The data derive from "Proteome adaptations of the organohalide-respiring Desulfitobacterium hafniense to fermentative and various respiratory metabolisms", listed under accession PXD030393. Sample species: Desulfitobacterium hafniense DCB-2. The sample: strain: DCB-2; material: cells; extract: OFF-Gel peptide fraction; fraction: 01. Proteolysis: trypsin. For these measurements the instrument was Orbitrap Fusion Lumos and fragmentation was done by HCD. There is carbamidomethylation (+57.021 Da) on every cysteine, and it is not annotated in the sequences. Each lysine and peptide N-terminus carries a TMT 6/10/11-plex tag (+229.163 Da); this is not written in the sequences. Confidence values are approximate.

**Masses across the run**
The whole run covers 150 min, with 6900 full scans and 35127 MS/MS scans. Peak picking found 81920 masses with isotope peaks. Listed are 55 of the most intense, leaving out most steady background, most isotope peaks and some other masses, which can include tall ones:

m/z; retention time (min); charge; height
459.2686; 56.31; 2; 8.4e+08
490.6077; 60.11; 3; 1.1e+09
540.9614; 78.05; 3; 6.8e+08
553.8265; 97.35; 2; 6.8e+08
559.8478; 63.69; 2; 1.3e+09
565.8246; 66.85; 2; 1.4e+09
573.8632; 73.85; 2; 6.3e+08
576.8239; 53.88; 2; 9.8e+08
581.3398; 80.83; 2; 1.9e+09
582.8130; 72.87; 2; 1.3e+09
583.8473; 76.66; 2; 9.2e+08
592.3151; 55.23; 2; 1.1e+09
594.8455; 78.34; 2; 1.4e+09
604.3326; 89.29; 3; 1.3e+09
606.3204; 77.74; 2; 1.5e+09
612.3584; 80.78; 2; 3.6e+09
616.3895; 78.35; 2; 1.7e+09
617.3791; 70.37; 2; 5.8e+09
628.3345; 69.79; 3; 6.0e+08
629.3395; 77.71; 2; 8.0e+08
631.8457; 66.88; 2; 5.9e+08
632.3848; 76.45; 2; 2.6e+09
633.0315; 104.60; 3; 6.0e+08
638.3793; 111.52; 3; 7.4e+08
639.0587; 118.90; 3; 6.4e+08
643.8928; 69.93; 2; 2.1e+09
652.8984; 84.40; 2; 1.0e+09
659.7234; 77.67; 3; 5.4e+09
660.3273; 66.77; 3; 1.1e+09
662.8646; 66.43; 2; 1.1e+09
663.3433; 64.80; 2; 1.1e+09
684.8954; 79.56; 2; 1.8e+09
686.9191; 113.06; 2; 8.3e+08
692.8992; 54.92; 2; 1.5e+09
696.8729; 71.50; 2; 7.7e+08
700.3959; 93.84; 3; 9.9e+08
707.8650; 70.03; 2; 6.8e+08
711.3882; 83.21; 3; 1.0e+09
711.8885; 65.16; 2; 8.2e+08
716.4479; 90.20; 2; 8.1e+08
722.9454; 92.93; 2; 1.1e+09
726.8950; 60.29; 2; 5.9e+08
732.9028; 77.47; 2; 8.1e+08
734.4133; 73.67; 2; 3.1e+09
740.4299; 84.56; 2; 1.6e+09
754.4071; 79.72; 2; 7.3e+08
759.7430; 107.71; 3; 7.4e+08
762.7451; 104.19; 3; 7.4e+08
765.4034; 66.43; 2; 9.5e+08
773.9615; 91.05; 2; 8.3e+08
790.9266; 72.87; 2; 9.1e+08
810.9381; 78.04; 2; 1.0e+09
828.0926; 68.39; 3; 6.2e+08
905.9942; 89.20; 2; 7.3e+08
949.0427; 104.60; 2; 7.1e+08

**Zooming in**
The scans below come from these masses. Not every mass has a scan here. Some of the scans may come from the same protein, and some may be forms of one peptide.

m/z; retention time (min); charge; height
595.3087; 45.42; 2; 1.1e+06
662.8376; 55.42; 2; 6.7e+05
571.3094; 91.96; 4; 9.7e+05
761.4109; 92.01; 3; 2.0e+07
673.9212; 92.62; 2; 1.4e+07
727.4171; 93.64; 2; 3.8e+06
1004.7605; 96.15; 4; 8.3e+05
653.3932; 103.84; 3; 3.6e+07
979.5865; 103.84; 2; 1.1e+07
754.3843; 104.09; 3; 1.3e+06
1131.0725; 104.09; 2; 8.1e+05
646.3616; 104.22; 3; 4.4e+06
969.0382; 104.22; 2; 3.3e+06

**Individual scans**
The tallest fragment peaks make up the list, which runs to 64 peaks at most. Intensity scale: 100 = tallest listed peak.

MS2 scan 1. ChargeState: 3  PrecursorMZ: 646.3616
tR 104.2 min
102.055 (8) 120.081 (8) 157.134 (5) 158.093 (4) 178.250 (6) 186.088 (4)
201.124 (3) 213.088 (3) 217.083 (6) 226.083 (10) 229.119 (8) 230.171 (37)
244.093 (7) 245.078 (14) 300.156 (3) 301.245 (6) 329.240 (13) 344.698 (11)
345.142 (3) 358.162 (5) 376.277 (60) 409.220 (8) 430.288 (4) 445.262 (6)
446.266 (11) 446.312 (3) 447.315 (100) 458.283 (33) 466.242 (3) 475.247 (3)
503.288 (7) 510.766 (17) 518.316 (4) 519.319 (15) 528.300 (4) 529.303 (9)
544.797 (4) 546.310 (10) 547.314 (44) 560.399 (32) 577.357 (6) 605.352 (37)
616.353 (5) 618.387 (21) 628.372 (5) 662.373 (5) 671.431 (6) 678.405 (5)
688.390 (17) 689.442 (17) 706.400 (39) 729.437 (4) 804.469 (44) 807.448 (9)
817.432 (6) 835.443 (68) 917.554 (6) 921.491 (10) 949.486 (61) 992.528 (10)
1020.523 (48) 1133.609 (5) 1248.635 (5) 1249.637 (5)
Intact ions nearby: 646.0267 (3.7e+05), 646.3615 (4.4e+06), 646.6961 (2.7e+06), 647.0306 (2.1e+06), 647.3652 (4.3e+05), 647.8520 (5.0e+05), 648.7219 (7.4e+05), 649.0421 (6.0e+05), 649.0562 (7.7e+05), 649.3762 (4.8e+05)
Best hit: VEFTENAIDELAK
How sure: high
Competing matches: n/a
Protein: ATP-dependent protease ATPase subunit HslU (hslU, B8FRG8)
Peak labels: 102.06 [imm(E)] | 120.08 [imm(F)] | 158.09 [internal NA-CO] | 186.09 [internal NA] | 201.12 [internal ID-CO] | 217.08 [internal DE-CO] | 226.08 [internal EN-H2O] | 229.12 [internal ID] | 230.17 [whole tag] | 244.09 [internal EN] | 245.08 [internal DE] | 300.16 [internal AID] | 301.25 [a1] | 329.24 [b1] | 345.14 [internal TEN] | 358.16 [internal IDE] | 376.28 [y1] | 430.29 [a2] | 447.32 [y2] | 458.28 [b2] | 560.40 [y3] | 577.36 [a3] | 605.35 [b3] | 671.43 [y4-H2O] | 678.41 [a4] | 688.39 [b4-H2O] | 689.44 [y4] | 706.40 [b4] | 804.47 [y5] | 807.45 [a5] | 817.43 [b5-H2O] | 835.44 [b5] | 917.55 [y6] | 921.49 [a6] | 949.49 [b6] | 992.53 [a7] | 1020.52 [b7] | 1133.61 [b8] | 1248.64 [b9] | 1249.64 [b9 M+1]

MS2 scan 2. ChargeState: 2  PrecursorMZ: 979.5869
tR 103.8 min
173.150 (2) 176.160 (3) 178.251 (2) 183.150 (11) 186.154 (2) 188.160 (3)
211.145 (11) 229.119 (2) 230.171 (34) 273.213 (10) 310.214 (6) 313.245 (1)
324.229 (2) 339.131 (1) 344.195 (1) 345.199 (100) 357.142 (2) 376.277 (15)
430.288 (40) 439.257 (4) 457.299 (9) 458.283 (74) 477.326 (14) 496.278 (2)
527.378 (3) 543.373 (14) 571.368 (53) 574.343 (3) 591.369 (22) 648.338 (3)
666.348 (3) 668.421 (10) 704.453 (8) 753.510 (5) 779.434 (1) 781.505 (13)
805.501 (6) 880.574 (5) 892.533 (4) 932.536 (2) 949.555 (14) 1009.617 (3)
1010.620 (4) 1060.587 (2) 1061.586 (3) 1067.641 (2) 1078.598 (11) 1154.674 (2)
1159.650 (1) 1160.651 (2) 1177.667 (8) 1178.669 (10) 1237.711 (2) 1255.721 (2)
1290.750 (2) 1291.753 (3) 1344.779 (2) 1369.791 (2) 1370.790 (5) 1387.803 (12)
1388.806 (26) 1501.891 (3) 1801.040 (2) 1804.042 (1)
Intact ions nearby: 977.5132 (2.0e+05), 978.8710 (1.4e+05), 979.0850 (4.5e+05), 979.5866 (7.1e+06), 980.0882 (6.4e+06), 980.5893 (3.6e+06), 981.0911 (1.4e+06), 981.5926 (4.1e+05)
Best hit: DILPIVEGSTINTK
How sure: high
Competing matches: n/a
Protein: ATP-dependent protease ATPase subunit HslU (hslU, B8FRG8)
Peak labels: 183.15 [internal LP-CO] | 211.15 [internal LP] | 229.12 [internal VE] | 230.17 [whole tag] | 310.21 [internal PIV] | 324.23 [internal ILP] | 345.20 [b1] | 376.28 [y1] | 430.29 [a2] | 439.26 [internal PIVE] | 458.28 [b2] | 477.33 [y2] | 496.28 [internal PIVEG] | 543.37 [a3] | 571.37 [b3] | 574.34 [y3-NH3] | 591.37 [y3] | 668.42 [b4] | 704.45 [y4] | 753.51 [a5] | 781.51 [b5] | 805.50 [y5] | 880.57 [b6] | 892.53 [y6] | 932.54 [y7-NH3] | 949.56 [y7] | 1009.62 [b7] | 1060.59 [y8-H2O] | 1061.59 [y8-H2O M+1] | 1078.60 [y8] | 1159.65 [y9-H2O] | 1160.65 [y9-NH3] | 1177.67 [y9] | 1178.67 [y9 M+1] | 1290.75 [y10] | 1291.75 [y10 M+1] | 1369.79 [y11-H2O] | 1370.79 [y11-NH3] | 1387.80 [y11]

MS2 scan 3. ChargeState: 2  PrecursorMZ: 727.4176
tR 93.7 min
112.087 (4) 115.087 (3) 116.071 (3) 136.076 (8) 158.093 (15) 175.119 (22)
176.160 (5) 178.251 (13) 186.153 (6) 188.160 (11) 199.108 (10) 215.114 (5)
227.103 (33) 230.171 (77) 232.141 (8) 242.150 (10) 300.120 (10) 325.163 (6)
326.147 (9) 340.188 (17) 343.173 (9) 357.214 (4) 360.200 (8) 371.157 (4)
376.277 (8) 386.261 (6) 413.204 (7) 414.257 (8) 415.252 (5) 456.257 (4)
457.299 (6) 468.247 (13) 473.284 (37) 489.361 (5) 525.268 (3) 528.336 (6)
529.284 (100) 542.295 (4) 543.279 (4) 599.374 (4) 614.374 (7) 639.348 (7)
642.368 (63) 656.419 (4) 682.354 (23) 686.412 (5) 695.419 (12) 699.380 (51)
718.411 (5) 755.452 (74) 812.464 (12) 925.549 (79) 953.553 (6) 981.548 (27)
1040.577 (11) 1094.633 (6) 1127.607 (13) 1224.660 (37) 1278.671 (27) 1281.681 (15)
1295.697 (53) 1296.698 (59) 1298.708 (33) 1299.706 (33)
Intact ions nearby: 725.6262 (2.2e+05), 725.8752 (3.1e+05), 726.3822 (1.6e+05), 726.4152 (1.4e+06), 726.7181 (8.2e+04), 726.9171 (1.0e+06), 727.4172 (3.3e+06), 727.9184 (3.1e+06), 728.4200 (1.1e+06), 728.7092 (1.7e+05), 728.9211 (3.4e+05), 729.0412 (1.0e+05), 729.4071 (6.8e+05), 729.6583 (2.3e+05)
Best hit: PSDLIPELQGR
How sure: high
Competing matches: n/a
Protein: ATP-dependent protease ATPase subunit HslU (hslU, B8FRG8)
Peak labels: 112.09 [imm(R-NH3)] | 158.09 [y1-NH3] | 175.12 [y1] | 199.11 [internal PE-CO] | 215.11 [y2-NH3] | 227.10 [internal PE] | 230.17 [whole tag] | 232.14 [y2] | 242.15 [internal LQ] | 340.19 [internal IPE] | 343.17 [y3-NH3] | 360.20 [y3] | 386.26 [a2] | 414.26 [b2] | 456.26 [y4-NH3] | 468.25 [internal PELQ] | 473.28 [y4] | 525.27 [internal PELQG] | 529.28 [b3] | 614.37 [a4] | 642.37 [b4] | 682.35 [y6-NH3] | 699.38 [y6] | 718.41 [precursor-H2O 2+] | 755.45 [b5] | 812.46 [y7] | 925.55 [y8] | 953.55 [a7] | 981.55 [b7] | 1040.58 [y9] | 1094.63 [b8] | 1127.61 [y10]

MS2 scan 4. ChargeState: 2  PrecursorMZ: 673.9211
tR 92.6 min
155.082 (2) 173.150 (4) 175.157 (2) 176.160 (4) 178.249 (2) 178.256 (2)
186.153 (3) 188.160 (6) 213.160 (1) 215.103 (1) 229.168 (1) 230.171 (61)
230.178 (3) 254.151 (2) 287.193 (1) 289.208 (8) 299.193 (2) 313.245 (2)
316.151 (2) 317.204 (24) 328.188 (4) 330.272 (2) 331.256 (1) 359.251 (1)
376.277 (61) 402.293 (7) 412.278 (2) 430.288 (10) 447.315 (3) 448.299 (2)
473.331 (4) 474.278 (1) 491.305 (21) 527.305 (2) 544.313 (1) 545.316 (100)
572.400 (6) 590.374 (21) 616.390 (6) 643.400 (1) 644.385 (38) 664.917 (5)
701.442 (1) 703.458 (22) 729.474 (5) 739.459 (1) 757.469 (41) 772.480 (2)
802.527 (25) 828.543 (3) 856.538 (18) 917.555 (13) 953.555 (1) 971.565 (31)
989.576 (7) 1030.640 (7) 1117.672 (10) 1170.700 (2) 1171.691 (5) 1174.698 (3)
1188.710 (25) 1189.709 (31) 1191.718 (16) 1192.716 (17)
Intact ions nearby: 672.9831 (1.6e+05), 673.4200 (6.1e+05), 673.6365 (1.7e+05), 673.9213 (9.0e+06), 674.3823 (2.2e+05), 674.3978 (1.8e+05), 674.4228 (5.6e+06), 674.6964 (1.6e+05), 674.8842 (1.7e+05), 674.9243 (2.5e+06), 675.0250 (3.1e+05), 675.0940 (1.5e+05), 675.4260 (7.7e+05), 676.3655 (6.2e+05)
Best hit: SLDVLVDK
How sure: high
Competing matches: n/a
Protein: Phospho-2-dehydro-3-deoxyheptonate aldolase (Dhaf_1152, B8G0Z6)
Peak labels: 213.16 [internal VL] | 215.10 [internal DV] | 230.17 [whole tag] | 289.21 [a1] | 317.20 [b1] | 328.19 [internal LDV] | 359.25 [y1-NH3] | 376.28 [y1] | 402.29 [a2] | 412.28 [b2-H2O] | 430.29 [b2] | 474.28 [y2-NH3] | 491.31 [y2] | 527.31 [b3-H2O] | 545.32 [b3] | 590.37 [y3] | 616.39 [a4] | 644.39 [b4] | 664.92 [precursor-H2O 2+] | 703.46 [y4] | 729.47 [a5] | 739.46 [b5-H2O] | 757.47 [b5] | 802.53 [y5] | 828.54 [a6] | 856.54 [b6] | 917.56 [y6] | 953.56 [b7-H2O] | 971.57 [b7] | 1030.64 [y7]

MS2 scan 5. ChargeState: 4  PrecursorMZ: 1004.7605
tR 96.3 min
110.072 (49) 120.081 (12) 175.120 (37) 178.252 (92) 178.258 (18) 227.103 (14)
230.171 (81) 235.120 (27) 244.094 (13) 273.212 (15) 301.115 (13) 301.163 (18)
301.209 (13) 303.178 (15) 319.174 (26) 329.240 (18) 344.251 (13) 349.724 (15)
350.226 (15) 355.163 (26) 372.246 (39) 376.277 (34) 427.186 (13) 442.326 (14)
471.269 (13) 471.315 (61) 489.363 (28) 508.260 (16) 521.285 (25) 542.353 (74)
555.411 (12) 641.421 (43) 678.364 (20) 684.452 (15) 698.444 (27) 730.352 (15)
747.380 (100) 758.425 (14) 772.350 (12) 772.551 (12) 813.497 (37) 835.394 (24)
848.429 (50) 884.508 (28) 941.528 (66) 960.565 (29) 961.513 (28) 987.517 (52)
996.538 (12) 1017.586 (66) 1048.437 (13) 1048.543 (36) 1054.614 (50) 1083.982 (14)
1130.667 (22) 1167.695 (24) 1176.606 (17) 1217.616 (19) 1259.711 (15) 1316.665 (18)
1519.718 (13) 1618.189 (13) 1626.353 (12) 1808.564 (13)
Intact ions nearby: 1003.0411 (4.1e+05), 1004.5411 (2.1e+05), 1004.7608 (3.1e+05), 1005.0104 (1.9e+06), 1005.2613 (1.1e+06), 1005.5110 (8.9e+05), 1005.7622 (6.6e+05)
Best hit: AAVAVGADGLLIEVHPHPEEAQSDGM[+15.9949]QSLTPEQFAR
How sure: fairly high
Competing matches: n/a
Protein: Phospho-2-dehydro-3-deoxyheptonate aldolase (Dhaf_1152, B8G0Z6)
Peak labels: 110.07 [imm(H)] | 120.08 [imm(F)] | 175.12 [y1] | 227.10 [internal PE] | 230.17 [whole tag] | 235.12 [internal HP] | 244.09 [internal GAD] | 273.21 [a1] | 301.12 [internal GADG] | 301.21 [b1] | 344.25 [a2] | 355.16 [internal PEQ] | 372.25 [b2] | 427.19 [internal PEEA] | 471.32 [b3] | 521.29 [y4] | 542.35 [b4] | 641.42 [b5] | 698.44 [b6] | 730.35 [y6-NH3] | 747.38 [y6] | 848.43 [y7] | 884.51 [b8] | 941.53 [b9] | 961.51 [y8] | 1048.54 [y9] | 1054.61 [b10] | 1167.70 [b11] | 1176.61 [y10] | 1316.67 [y12-CH4SO]

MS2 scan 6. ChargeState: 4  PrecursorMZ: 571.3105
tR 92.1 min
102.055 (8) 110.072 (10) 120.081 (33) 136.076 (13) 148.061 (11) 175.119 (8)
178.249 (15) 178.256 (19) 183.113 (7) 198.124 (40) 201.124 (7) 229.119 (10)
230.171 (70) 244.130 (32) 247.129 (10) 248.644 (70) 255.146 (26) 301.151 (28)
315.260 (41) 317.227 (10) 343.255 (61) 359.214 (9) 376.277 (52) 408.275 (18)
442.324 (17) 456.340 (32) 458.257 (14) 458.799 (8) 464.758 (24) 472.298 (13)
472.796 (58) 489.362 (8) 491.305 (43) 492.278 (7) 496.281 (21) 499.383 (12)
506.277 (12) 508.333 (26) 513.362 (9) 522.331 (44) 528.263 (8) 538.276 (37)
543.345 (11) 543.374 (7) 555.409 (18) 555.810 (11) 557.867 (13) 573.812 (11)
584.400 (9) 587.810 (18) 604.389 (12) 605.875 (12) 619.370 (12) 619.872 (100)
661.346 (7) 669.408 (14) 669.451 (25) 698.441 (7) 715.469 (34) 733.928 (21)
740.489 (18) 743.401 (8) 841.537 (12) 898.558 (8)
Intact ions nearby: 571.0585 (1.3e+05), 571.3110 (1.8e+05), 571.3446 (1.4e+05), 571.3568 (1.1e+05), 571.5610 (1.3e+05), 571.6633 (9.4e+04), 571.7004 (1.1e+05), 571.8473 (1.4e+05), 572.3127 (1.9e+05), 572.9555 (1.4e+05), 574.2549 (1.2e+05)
Best hit: RVEQEGM[+15.9949]VFLDEIDK
How sure: high
Competing matches: n/a
Protein: ATP-dependent protease ATPase subunit HslU (hslU, B8FRG8)
Peak labels: 102.06 [imm(E)] | 120.08 [imm(F)] | 230.17 [whole tag] | 376.28 [y1] | 464.76 [b6 2+] | 491.31 [y2] | 538.28 [b7 2+] | 587.81 [b8 2+] | 604.39 [y3] | 661.35 [b9 2+]

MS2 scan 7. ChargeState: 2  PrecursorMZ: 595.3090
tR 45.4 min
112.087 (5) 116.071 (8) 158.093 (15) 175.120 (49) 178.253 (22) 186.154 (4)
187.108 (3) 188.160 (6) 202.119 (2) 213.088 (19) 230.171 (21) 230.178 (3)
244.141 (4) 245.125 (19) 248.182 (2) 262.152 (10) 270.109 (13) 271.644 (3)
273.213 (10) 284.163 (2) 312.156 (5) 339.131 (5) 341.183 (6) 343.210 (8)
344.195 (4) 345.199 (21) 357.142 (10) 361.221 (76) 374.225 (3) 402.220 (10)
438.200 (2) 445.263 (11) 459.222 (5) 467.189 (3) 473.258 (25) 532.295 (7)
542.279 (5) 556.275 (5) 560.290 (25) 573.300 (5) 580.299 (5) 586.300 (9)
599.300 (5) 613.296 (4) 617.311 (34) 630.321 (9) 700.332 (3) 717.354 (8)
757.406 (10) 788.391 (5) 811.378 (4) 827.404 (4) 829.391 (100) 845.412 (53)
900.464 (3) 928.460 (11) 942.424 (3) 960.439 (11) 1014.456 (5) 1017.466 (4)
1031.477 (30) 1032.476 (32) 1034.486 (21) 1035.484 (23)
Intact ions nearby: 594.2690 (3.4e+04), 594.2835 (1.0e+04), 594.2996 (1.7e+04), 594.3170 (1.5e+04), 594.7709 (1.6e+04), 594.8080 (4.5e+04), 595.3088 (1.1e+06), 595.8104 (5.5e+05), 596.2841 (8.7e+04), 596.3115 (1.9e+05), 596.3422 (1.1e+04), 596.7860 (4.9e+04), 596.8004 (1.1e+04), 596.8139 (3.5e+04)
Best hit: DGASGPDVSR
How sure: high
Competing matches: n/a
Protein: ATP-dependent protease ATPase subunit HslU (hslU, B8FRG8)
Peak labels: 112.09 [imm(R-NH3)] | 158.09 [y1-NH3] | 175.12 [y1] | 187.11 [internal VS] | 213.09 [internal PD] | 230.17 [whole tag] | 244.14 [y2-H2O] | 245.13 [y2-NH3] | 262.15 [y2] | 270.11 [internal GPD] | 312.16 [internal PDV] | 343.21 [y3-H2O] | 344.20 [y3-NH3] | 345.20 [b1] | 357.14 [internal SGPD] | 361.22 [y3] | 374.23 [a2] | 402.22 [b2] | 445.26 [a3] | 459.22 [y4-NH3] | 473.26 [b3] | 532.30 [a4] | 542.28 [b4-H2O] | 556.28 [y5-NH3] | 560.29 [b4] | 573.30 [y5] | 586.30 [precursor-H2O 2+] | 599.30 [b5-H2O] | 613.30 [y6-NH3] | 617.31 [b5] | 630.32 [y6] | 700.33 [y7-NH3] | 717.35 [y7] | 788.39 [y8] | 811.38 [b7-H2O] | 827.40 [y9-H2O] | 829.39 [b7] | 845.41 [y9] | 900.46 [a8] | 928.46 [b8]

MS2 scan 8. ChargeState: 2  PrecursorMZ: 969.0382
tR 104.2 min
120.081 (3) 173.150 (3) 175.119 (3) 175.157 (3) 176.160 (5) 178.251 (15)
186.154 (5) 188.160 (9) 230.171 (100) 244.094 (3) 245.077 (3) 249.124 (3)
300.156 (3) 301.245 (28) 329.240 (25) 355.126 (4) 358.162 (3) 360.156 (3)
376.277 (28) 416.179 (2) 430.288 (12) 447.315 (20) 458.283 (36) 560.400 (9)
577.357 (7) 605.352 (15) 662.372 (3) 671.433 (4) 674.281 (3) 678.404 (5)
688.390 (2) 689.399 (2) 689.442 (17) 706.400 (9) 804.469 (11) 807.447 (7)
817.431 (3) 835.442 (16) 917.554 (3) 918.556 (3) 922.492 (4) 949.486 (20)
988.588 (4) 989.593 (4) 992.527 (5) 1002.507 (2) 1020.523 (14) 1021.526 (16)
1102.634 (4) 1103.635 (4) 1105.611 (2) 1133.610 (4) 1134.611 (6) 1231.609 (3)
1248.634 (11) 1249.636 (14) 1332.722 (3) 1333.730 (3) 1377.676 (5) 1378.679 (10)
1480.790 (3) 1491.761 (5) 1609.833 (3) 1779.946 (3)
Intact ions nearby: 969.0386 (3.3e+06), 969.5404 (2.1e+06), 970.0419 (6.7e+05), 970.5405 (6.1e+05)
Same neutral mass as scan 1, in a different charge state and at about the same time. Recurring here: scan 1's b8, b9, y1, y2, y3, y4, y5 and y6.
Best hit: VEFTENAIDELAK
How sure: high
Competing matches: n/a
Protein: ATP-dependent protease ATPase subunit HslU (hslU, B8FRG8)
Peak labels: 120.08 [imm(F)] | 230.17 [whole tag] | 244.09 [internal EN] | 245.08 [internal DE] | 249.12 [internal FT] | 300.16 [internal AID] | 301.25 [a1] | 329.24 [b1] | 358.16 [internal IDE] | 376.28 [y1] | 416.18 [internal TENA] | 430.29 [a2] | 447.32 [y2] | 458.28 [b2] | 560.40 [y3] | 577.36 [a3] | 605.35 [b3] | 671.43 [y4-H2O] | 678.40 [a4] | 688.39 [b4-H2O] | 689.44 [y4] | 706.40 [b4] | 804.47 [y5] | 807.45 [a5] | 817.43 [b5-H2O] | 835.44 [b5] | 917.55 [y6] | 918.56 [y6 M+1] | 949.49 [b6] | 988.59 [y7] | 989.59 [y7 M+1] | 992.53 [a7] | 1002.51 [b7-H2O] | 1020.52 [b7] | 1021.53 [b7 M+1] | 1102.63 [y8] | 1103.64 [y8 M+1] | 1105.61 [a8] | 1133.61 [b8] | 1231.61 [b9-NH3] | 1248.63 [b9] | 1249.64 [b9 M+1] | 1332.72 [y10] | 1333.73 [y10 M+1] | 1377.68 [b10]

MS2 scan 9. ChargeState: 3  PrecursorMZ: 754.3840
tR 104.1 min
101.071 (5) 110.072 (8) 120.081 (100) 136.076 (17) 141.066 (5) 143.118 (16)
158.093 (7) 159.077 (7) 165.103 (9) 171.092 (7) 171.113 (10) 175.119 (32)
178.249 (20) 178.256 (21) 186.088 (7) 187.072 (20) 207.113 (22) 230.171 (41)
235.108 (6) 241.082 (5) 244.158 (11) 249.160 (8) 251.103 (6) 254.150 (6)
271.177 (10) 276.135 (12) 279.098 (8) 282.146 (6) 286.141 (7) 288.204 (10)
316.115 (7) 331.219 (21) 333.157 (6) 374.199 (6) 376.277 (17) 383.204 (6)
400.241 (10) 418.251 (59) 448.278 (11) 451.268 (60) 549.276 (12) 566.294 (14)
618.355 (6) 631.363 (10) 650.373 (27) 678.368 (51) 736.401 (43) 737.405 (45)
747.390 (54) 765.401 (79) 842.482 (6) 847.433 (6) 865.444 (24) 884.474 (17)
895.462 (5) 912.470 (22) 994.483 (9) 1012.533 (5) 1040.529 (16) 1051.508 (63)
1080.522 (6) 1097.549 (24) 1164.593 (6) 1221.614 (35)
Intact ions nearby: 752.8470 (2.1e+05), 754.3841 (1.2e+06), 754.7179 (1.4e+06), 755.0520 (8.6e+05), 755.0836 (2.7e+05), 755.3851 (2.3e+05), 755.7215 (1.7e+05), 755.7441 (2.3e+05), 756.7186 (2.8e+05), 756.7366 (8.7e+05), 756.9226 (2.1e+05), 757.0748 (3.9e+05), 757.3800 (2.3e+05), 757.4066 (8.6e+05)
Best hit: TSPYSFQGLGEEGIDYLR
How sure: high
Competing matches: n/a
Protein: Phospho-2-dehydro-3-deoxyheptonate aldolase (Dhaf_1152, B8G0Z6)
Peak labels: 101.07 [imm(Q)] | 120.08 [imm(F)] | 136.08 [imm(Y)] | 143.12 [internal GL-CO] | 158.09 [y1-NH3] | 159.08 [internal GE-CO] | 171.11 [internal GL] | 175.12 [y1] | 186.09 [internal QG] | 187.07 [internal GE] | 207.11 [internal SF-CO] | 230.17 [whole tag] | 235.11 [internal SF] | 251.10 [internal YS] | 271.18 [y2-NH3] | 276.14 [internal FQ] | 279.10 [internal DY] | 286.14 [internal GID] | 288.20 [y2] | 316.12 [internal GEE] | 331.22 [b1] | 333.16 [internal FQG] | 400.24 [b2-H2O] | 418.25 [b2] | 451.27 [y3] | 566.29 [y4] | 650.37 [a4] | 678.37 [b4] | 736.40 [y6] | 737.41 [a5] | 747.39 [b5-H2O] | 765.40 [b5] | 847.43 [y7-H2O] | 865.44 [y7] | 884.47 [a6] | 912.47 [b6] | 994.48 [y8] | 1012.53 [a7] | 1040.53 [b7] | 1051.51 [y9] | 1080.52 [b8-NH3] | 1097.55 [b8] | 1164.59 [y10] | 1221.61 [y11]

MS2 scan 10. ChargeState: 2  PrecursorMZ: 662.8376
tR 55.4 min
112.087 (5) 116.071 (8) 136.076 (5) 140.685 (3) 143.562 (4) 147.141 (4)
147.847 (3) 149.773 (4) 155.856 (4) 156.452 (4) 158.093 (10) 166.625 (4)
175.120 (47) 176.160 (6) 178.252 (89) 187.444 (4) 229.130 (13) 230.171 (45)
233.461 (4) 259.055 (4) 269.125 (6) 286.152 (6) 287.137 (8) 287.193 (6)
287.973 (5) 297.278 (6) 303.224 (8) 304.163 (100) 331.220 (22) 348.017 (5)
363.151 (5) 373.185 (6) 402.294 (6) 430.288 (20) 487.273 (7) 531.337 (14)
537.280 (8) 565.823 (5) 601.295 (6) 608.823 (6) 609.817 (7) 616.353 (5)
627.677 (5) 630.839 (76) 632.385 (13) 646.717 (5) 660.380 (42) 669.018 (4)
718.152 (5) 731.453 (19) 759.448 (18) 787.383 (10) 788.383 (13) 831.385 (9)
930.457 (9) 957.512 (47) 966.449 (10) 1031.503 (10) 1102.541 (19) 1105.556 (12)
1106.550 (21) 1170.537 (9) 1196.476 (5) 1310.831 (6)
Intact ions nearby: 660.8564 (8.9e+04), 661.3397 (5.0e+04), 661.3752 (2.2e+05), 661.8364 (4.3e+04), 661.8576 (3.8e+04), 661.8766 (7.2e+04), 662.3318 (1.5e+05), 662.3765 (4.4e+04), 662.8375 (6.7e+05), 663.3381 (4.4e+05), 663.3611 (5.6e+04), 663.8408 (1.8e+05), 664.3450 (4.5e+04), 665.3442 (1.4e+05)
Best hit: TVTEVM[+15.9949]DER
How sure: high
Competing matches: n/a
Protein: Phospho-2-dehydro-3-deoxyheptonate aldolase (Dhaf_1152, B8G0Z6)
Peak labels: 112.09 [imm(R-NH3)] | 158.09 [y1-NH3] | 175.12 [y1] | 230.17 [whole tag] | 286.15 [y2-H2O] | 287.14 [y2-NH3] | 303.22 [a1] | 304.16 [y2] | 331.22 [b1] | 402.29 [a2] | 430.29 [b2] | 531.34 [b3] | 601.30 [y5-CH4SO] | 630.84 [precursor-CH4SO 2+] | 632.39 [a4] | 660.38 [b4] | 731.45 [a5] | 759.45 [b5] | 831.39 [y7-CH4SO] | 930.46 [y8-CH4SO] | 957.51 [b7-CH4SO]

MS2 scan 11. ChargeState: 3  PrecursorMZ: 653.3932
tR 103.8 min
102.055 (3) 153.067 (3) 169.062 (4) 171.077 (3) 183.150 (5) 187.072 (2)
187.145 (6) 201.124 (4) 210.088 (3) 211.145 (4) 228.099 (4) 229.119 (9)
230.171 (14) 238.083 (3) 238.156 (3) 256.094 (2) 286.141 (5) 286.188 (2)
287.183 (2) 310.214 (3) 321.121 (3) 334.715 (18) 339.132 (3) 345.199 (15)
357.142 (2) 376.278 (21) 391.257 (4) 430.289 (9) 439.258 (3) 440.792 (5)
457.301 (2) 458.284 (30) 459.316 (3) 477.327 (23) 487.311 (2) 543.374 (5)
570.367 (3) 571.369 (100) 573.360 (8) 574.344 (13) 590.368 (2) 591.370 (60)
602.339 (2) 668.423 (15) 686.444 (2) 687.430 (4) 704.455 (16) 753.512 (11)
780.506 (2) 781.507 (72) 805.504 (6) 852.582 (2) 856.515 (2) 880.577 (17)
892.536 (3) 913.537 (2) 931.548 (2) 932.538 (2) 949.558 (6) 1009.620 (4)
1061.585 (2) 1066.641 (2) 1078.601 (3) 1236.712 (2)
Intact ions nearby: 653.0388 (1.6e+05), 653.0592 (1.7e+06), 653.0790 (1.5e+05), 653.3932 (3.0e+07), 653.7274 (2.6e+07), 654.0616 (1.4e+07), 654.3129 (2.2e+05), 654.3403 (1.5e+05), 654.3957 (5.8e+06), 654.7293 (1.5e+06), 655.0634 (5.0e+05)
The same neutral mass as scan 2, in a different charge state and at about the same time. The peaks in common include scan 2's y1, y2, y3, y4, y5, y6, y7 and y8.
Best hit: DILPIVEGSTINTK
How sure: high
Competing matches: n/a
Protein: ATP-dependent protease ATPase subunit HslU (hslU, B8FRG8)
Peak labels: 102.06 [imm(E)] | 169.06 [internal EG-H2O] | 183.15 [internal LP-CO] | 187.07 [internal EG] | 201.12 [internal VE-CO] | 211.15 [internal LP] | 229.12 [internal VE] | 230.17 [whole tag] | 286.14 [internal VEG] | 287.18 [y3-H2O 2+] | 310.21 [internal PIV] | 345.20 [b1] | 376.28 [y1] | 430.29 [a2] | 439.26 [internal PIVE] | 458.28 [b2] | 459.32 [y2-H2O] | 477.33 [y2] | 543.37 [a3] | 571.37 [b3] | 573.36 [y3-H2O] | 574.34 [y3-NH3] | 591.37 [y3] | 668.42 [b4] | 686.44 [y4-H2O] | 687.43 [y4-NH3] | 704.46 [y4] | 753.51 [a5] | 781.51 [b5] | 805.50 [y5] | 852.58 [a6] | 880.58 [b6] | 892.54 [y6] | 931.55 [y7-H2O] | 932.54 [y7-NH3] | 949.56 [y7] | 1009.62 [b7] | 1066.64 [b8] | 1078.60 [y8] | 1236.71 [b10-H2O]

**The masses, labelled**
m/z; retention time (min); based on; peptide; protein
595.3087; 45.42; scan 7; DGASGPDVSR; hslU
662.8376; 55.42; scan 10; TVTEVM[+15.9949]DER; Phospho-2-dehydro-3-deoxyheptonate aldolase (B8G0Z6)
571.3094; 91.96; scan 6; RVEQEGM[+15.9949]VFLDEIDK; hslU
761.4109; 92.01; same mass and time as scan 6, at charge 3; RVEQEGM[+15.9949]VFLDEIDK; hslU
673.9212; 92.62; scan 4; SLDVLVDK; Phospho-2-dehydro-3-deoxyheptonate aldolase (B8G0Z6)
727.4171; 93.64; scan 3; PSDLIPELQGR; hslU
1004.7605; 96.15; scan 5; AAVAVGADGLLIEVHPHPEEAQSDGM[+15.9949]QSLTPEQFAR; Phospho-2-dehydro-3-deoxyheptonate aldolase (B8G0Z6)
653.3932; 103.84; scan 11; DILPIVEGSTINTK; hslU
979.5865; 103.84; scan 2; DILPIVEGSTINTK; hslU
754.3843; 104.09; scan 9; TSPYSFQGLGEEGIDYLR; Phospho-2-dehydro-3-deoxyheptonate aldolase (B8G0Z6)
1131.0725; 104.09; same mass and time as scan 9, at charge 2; TSPYSFQGLGEEGIDYLR; Phospho-2-dehydro-3-deoxyheptonate aldolase (B8G0Z6)
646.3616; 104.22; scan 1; VEFTENAIDELAK; hslU
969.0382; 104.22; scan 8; VEFTENAIDELAK; hslU

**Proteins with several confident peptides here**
- Scans 1, 2, 3, 6, 7, 8 and 11: 5 peptides of ATP-dependent protease ATPase subunit HslU (hslU, B8FRG8). These scans cover residues 260-274, 279-288, 294-307, 329-339 and 380-392 of its 458 residues.
- Scans 4, 5, 9 and 10: 4 peptides of Phospho-2-dehydro-3-deoxyheptonate aldolase (Dhaf_1152, B8G0Z6). These scans cover residues 66-83, 93-109 and 218-253 of its 275 residues.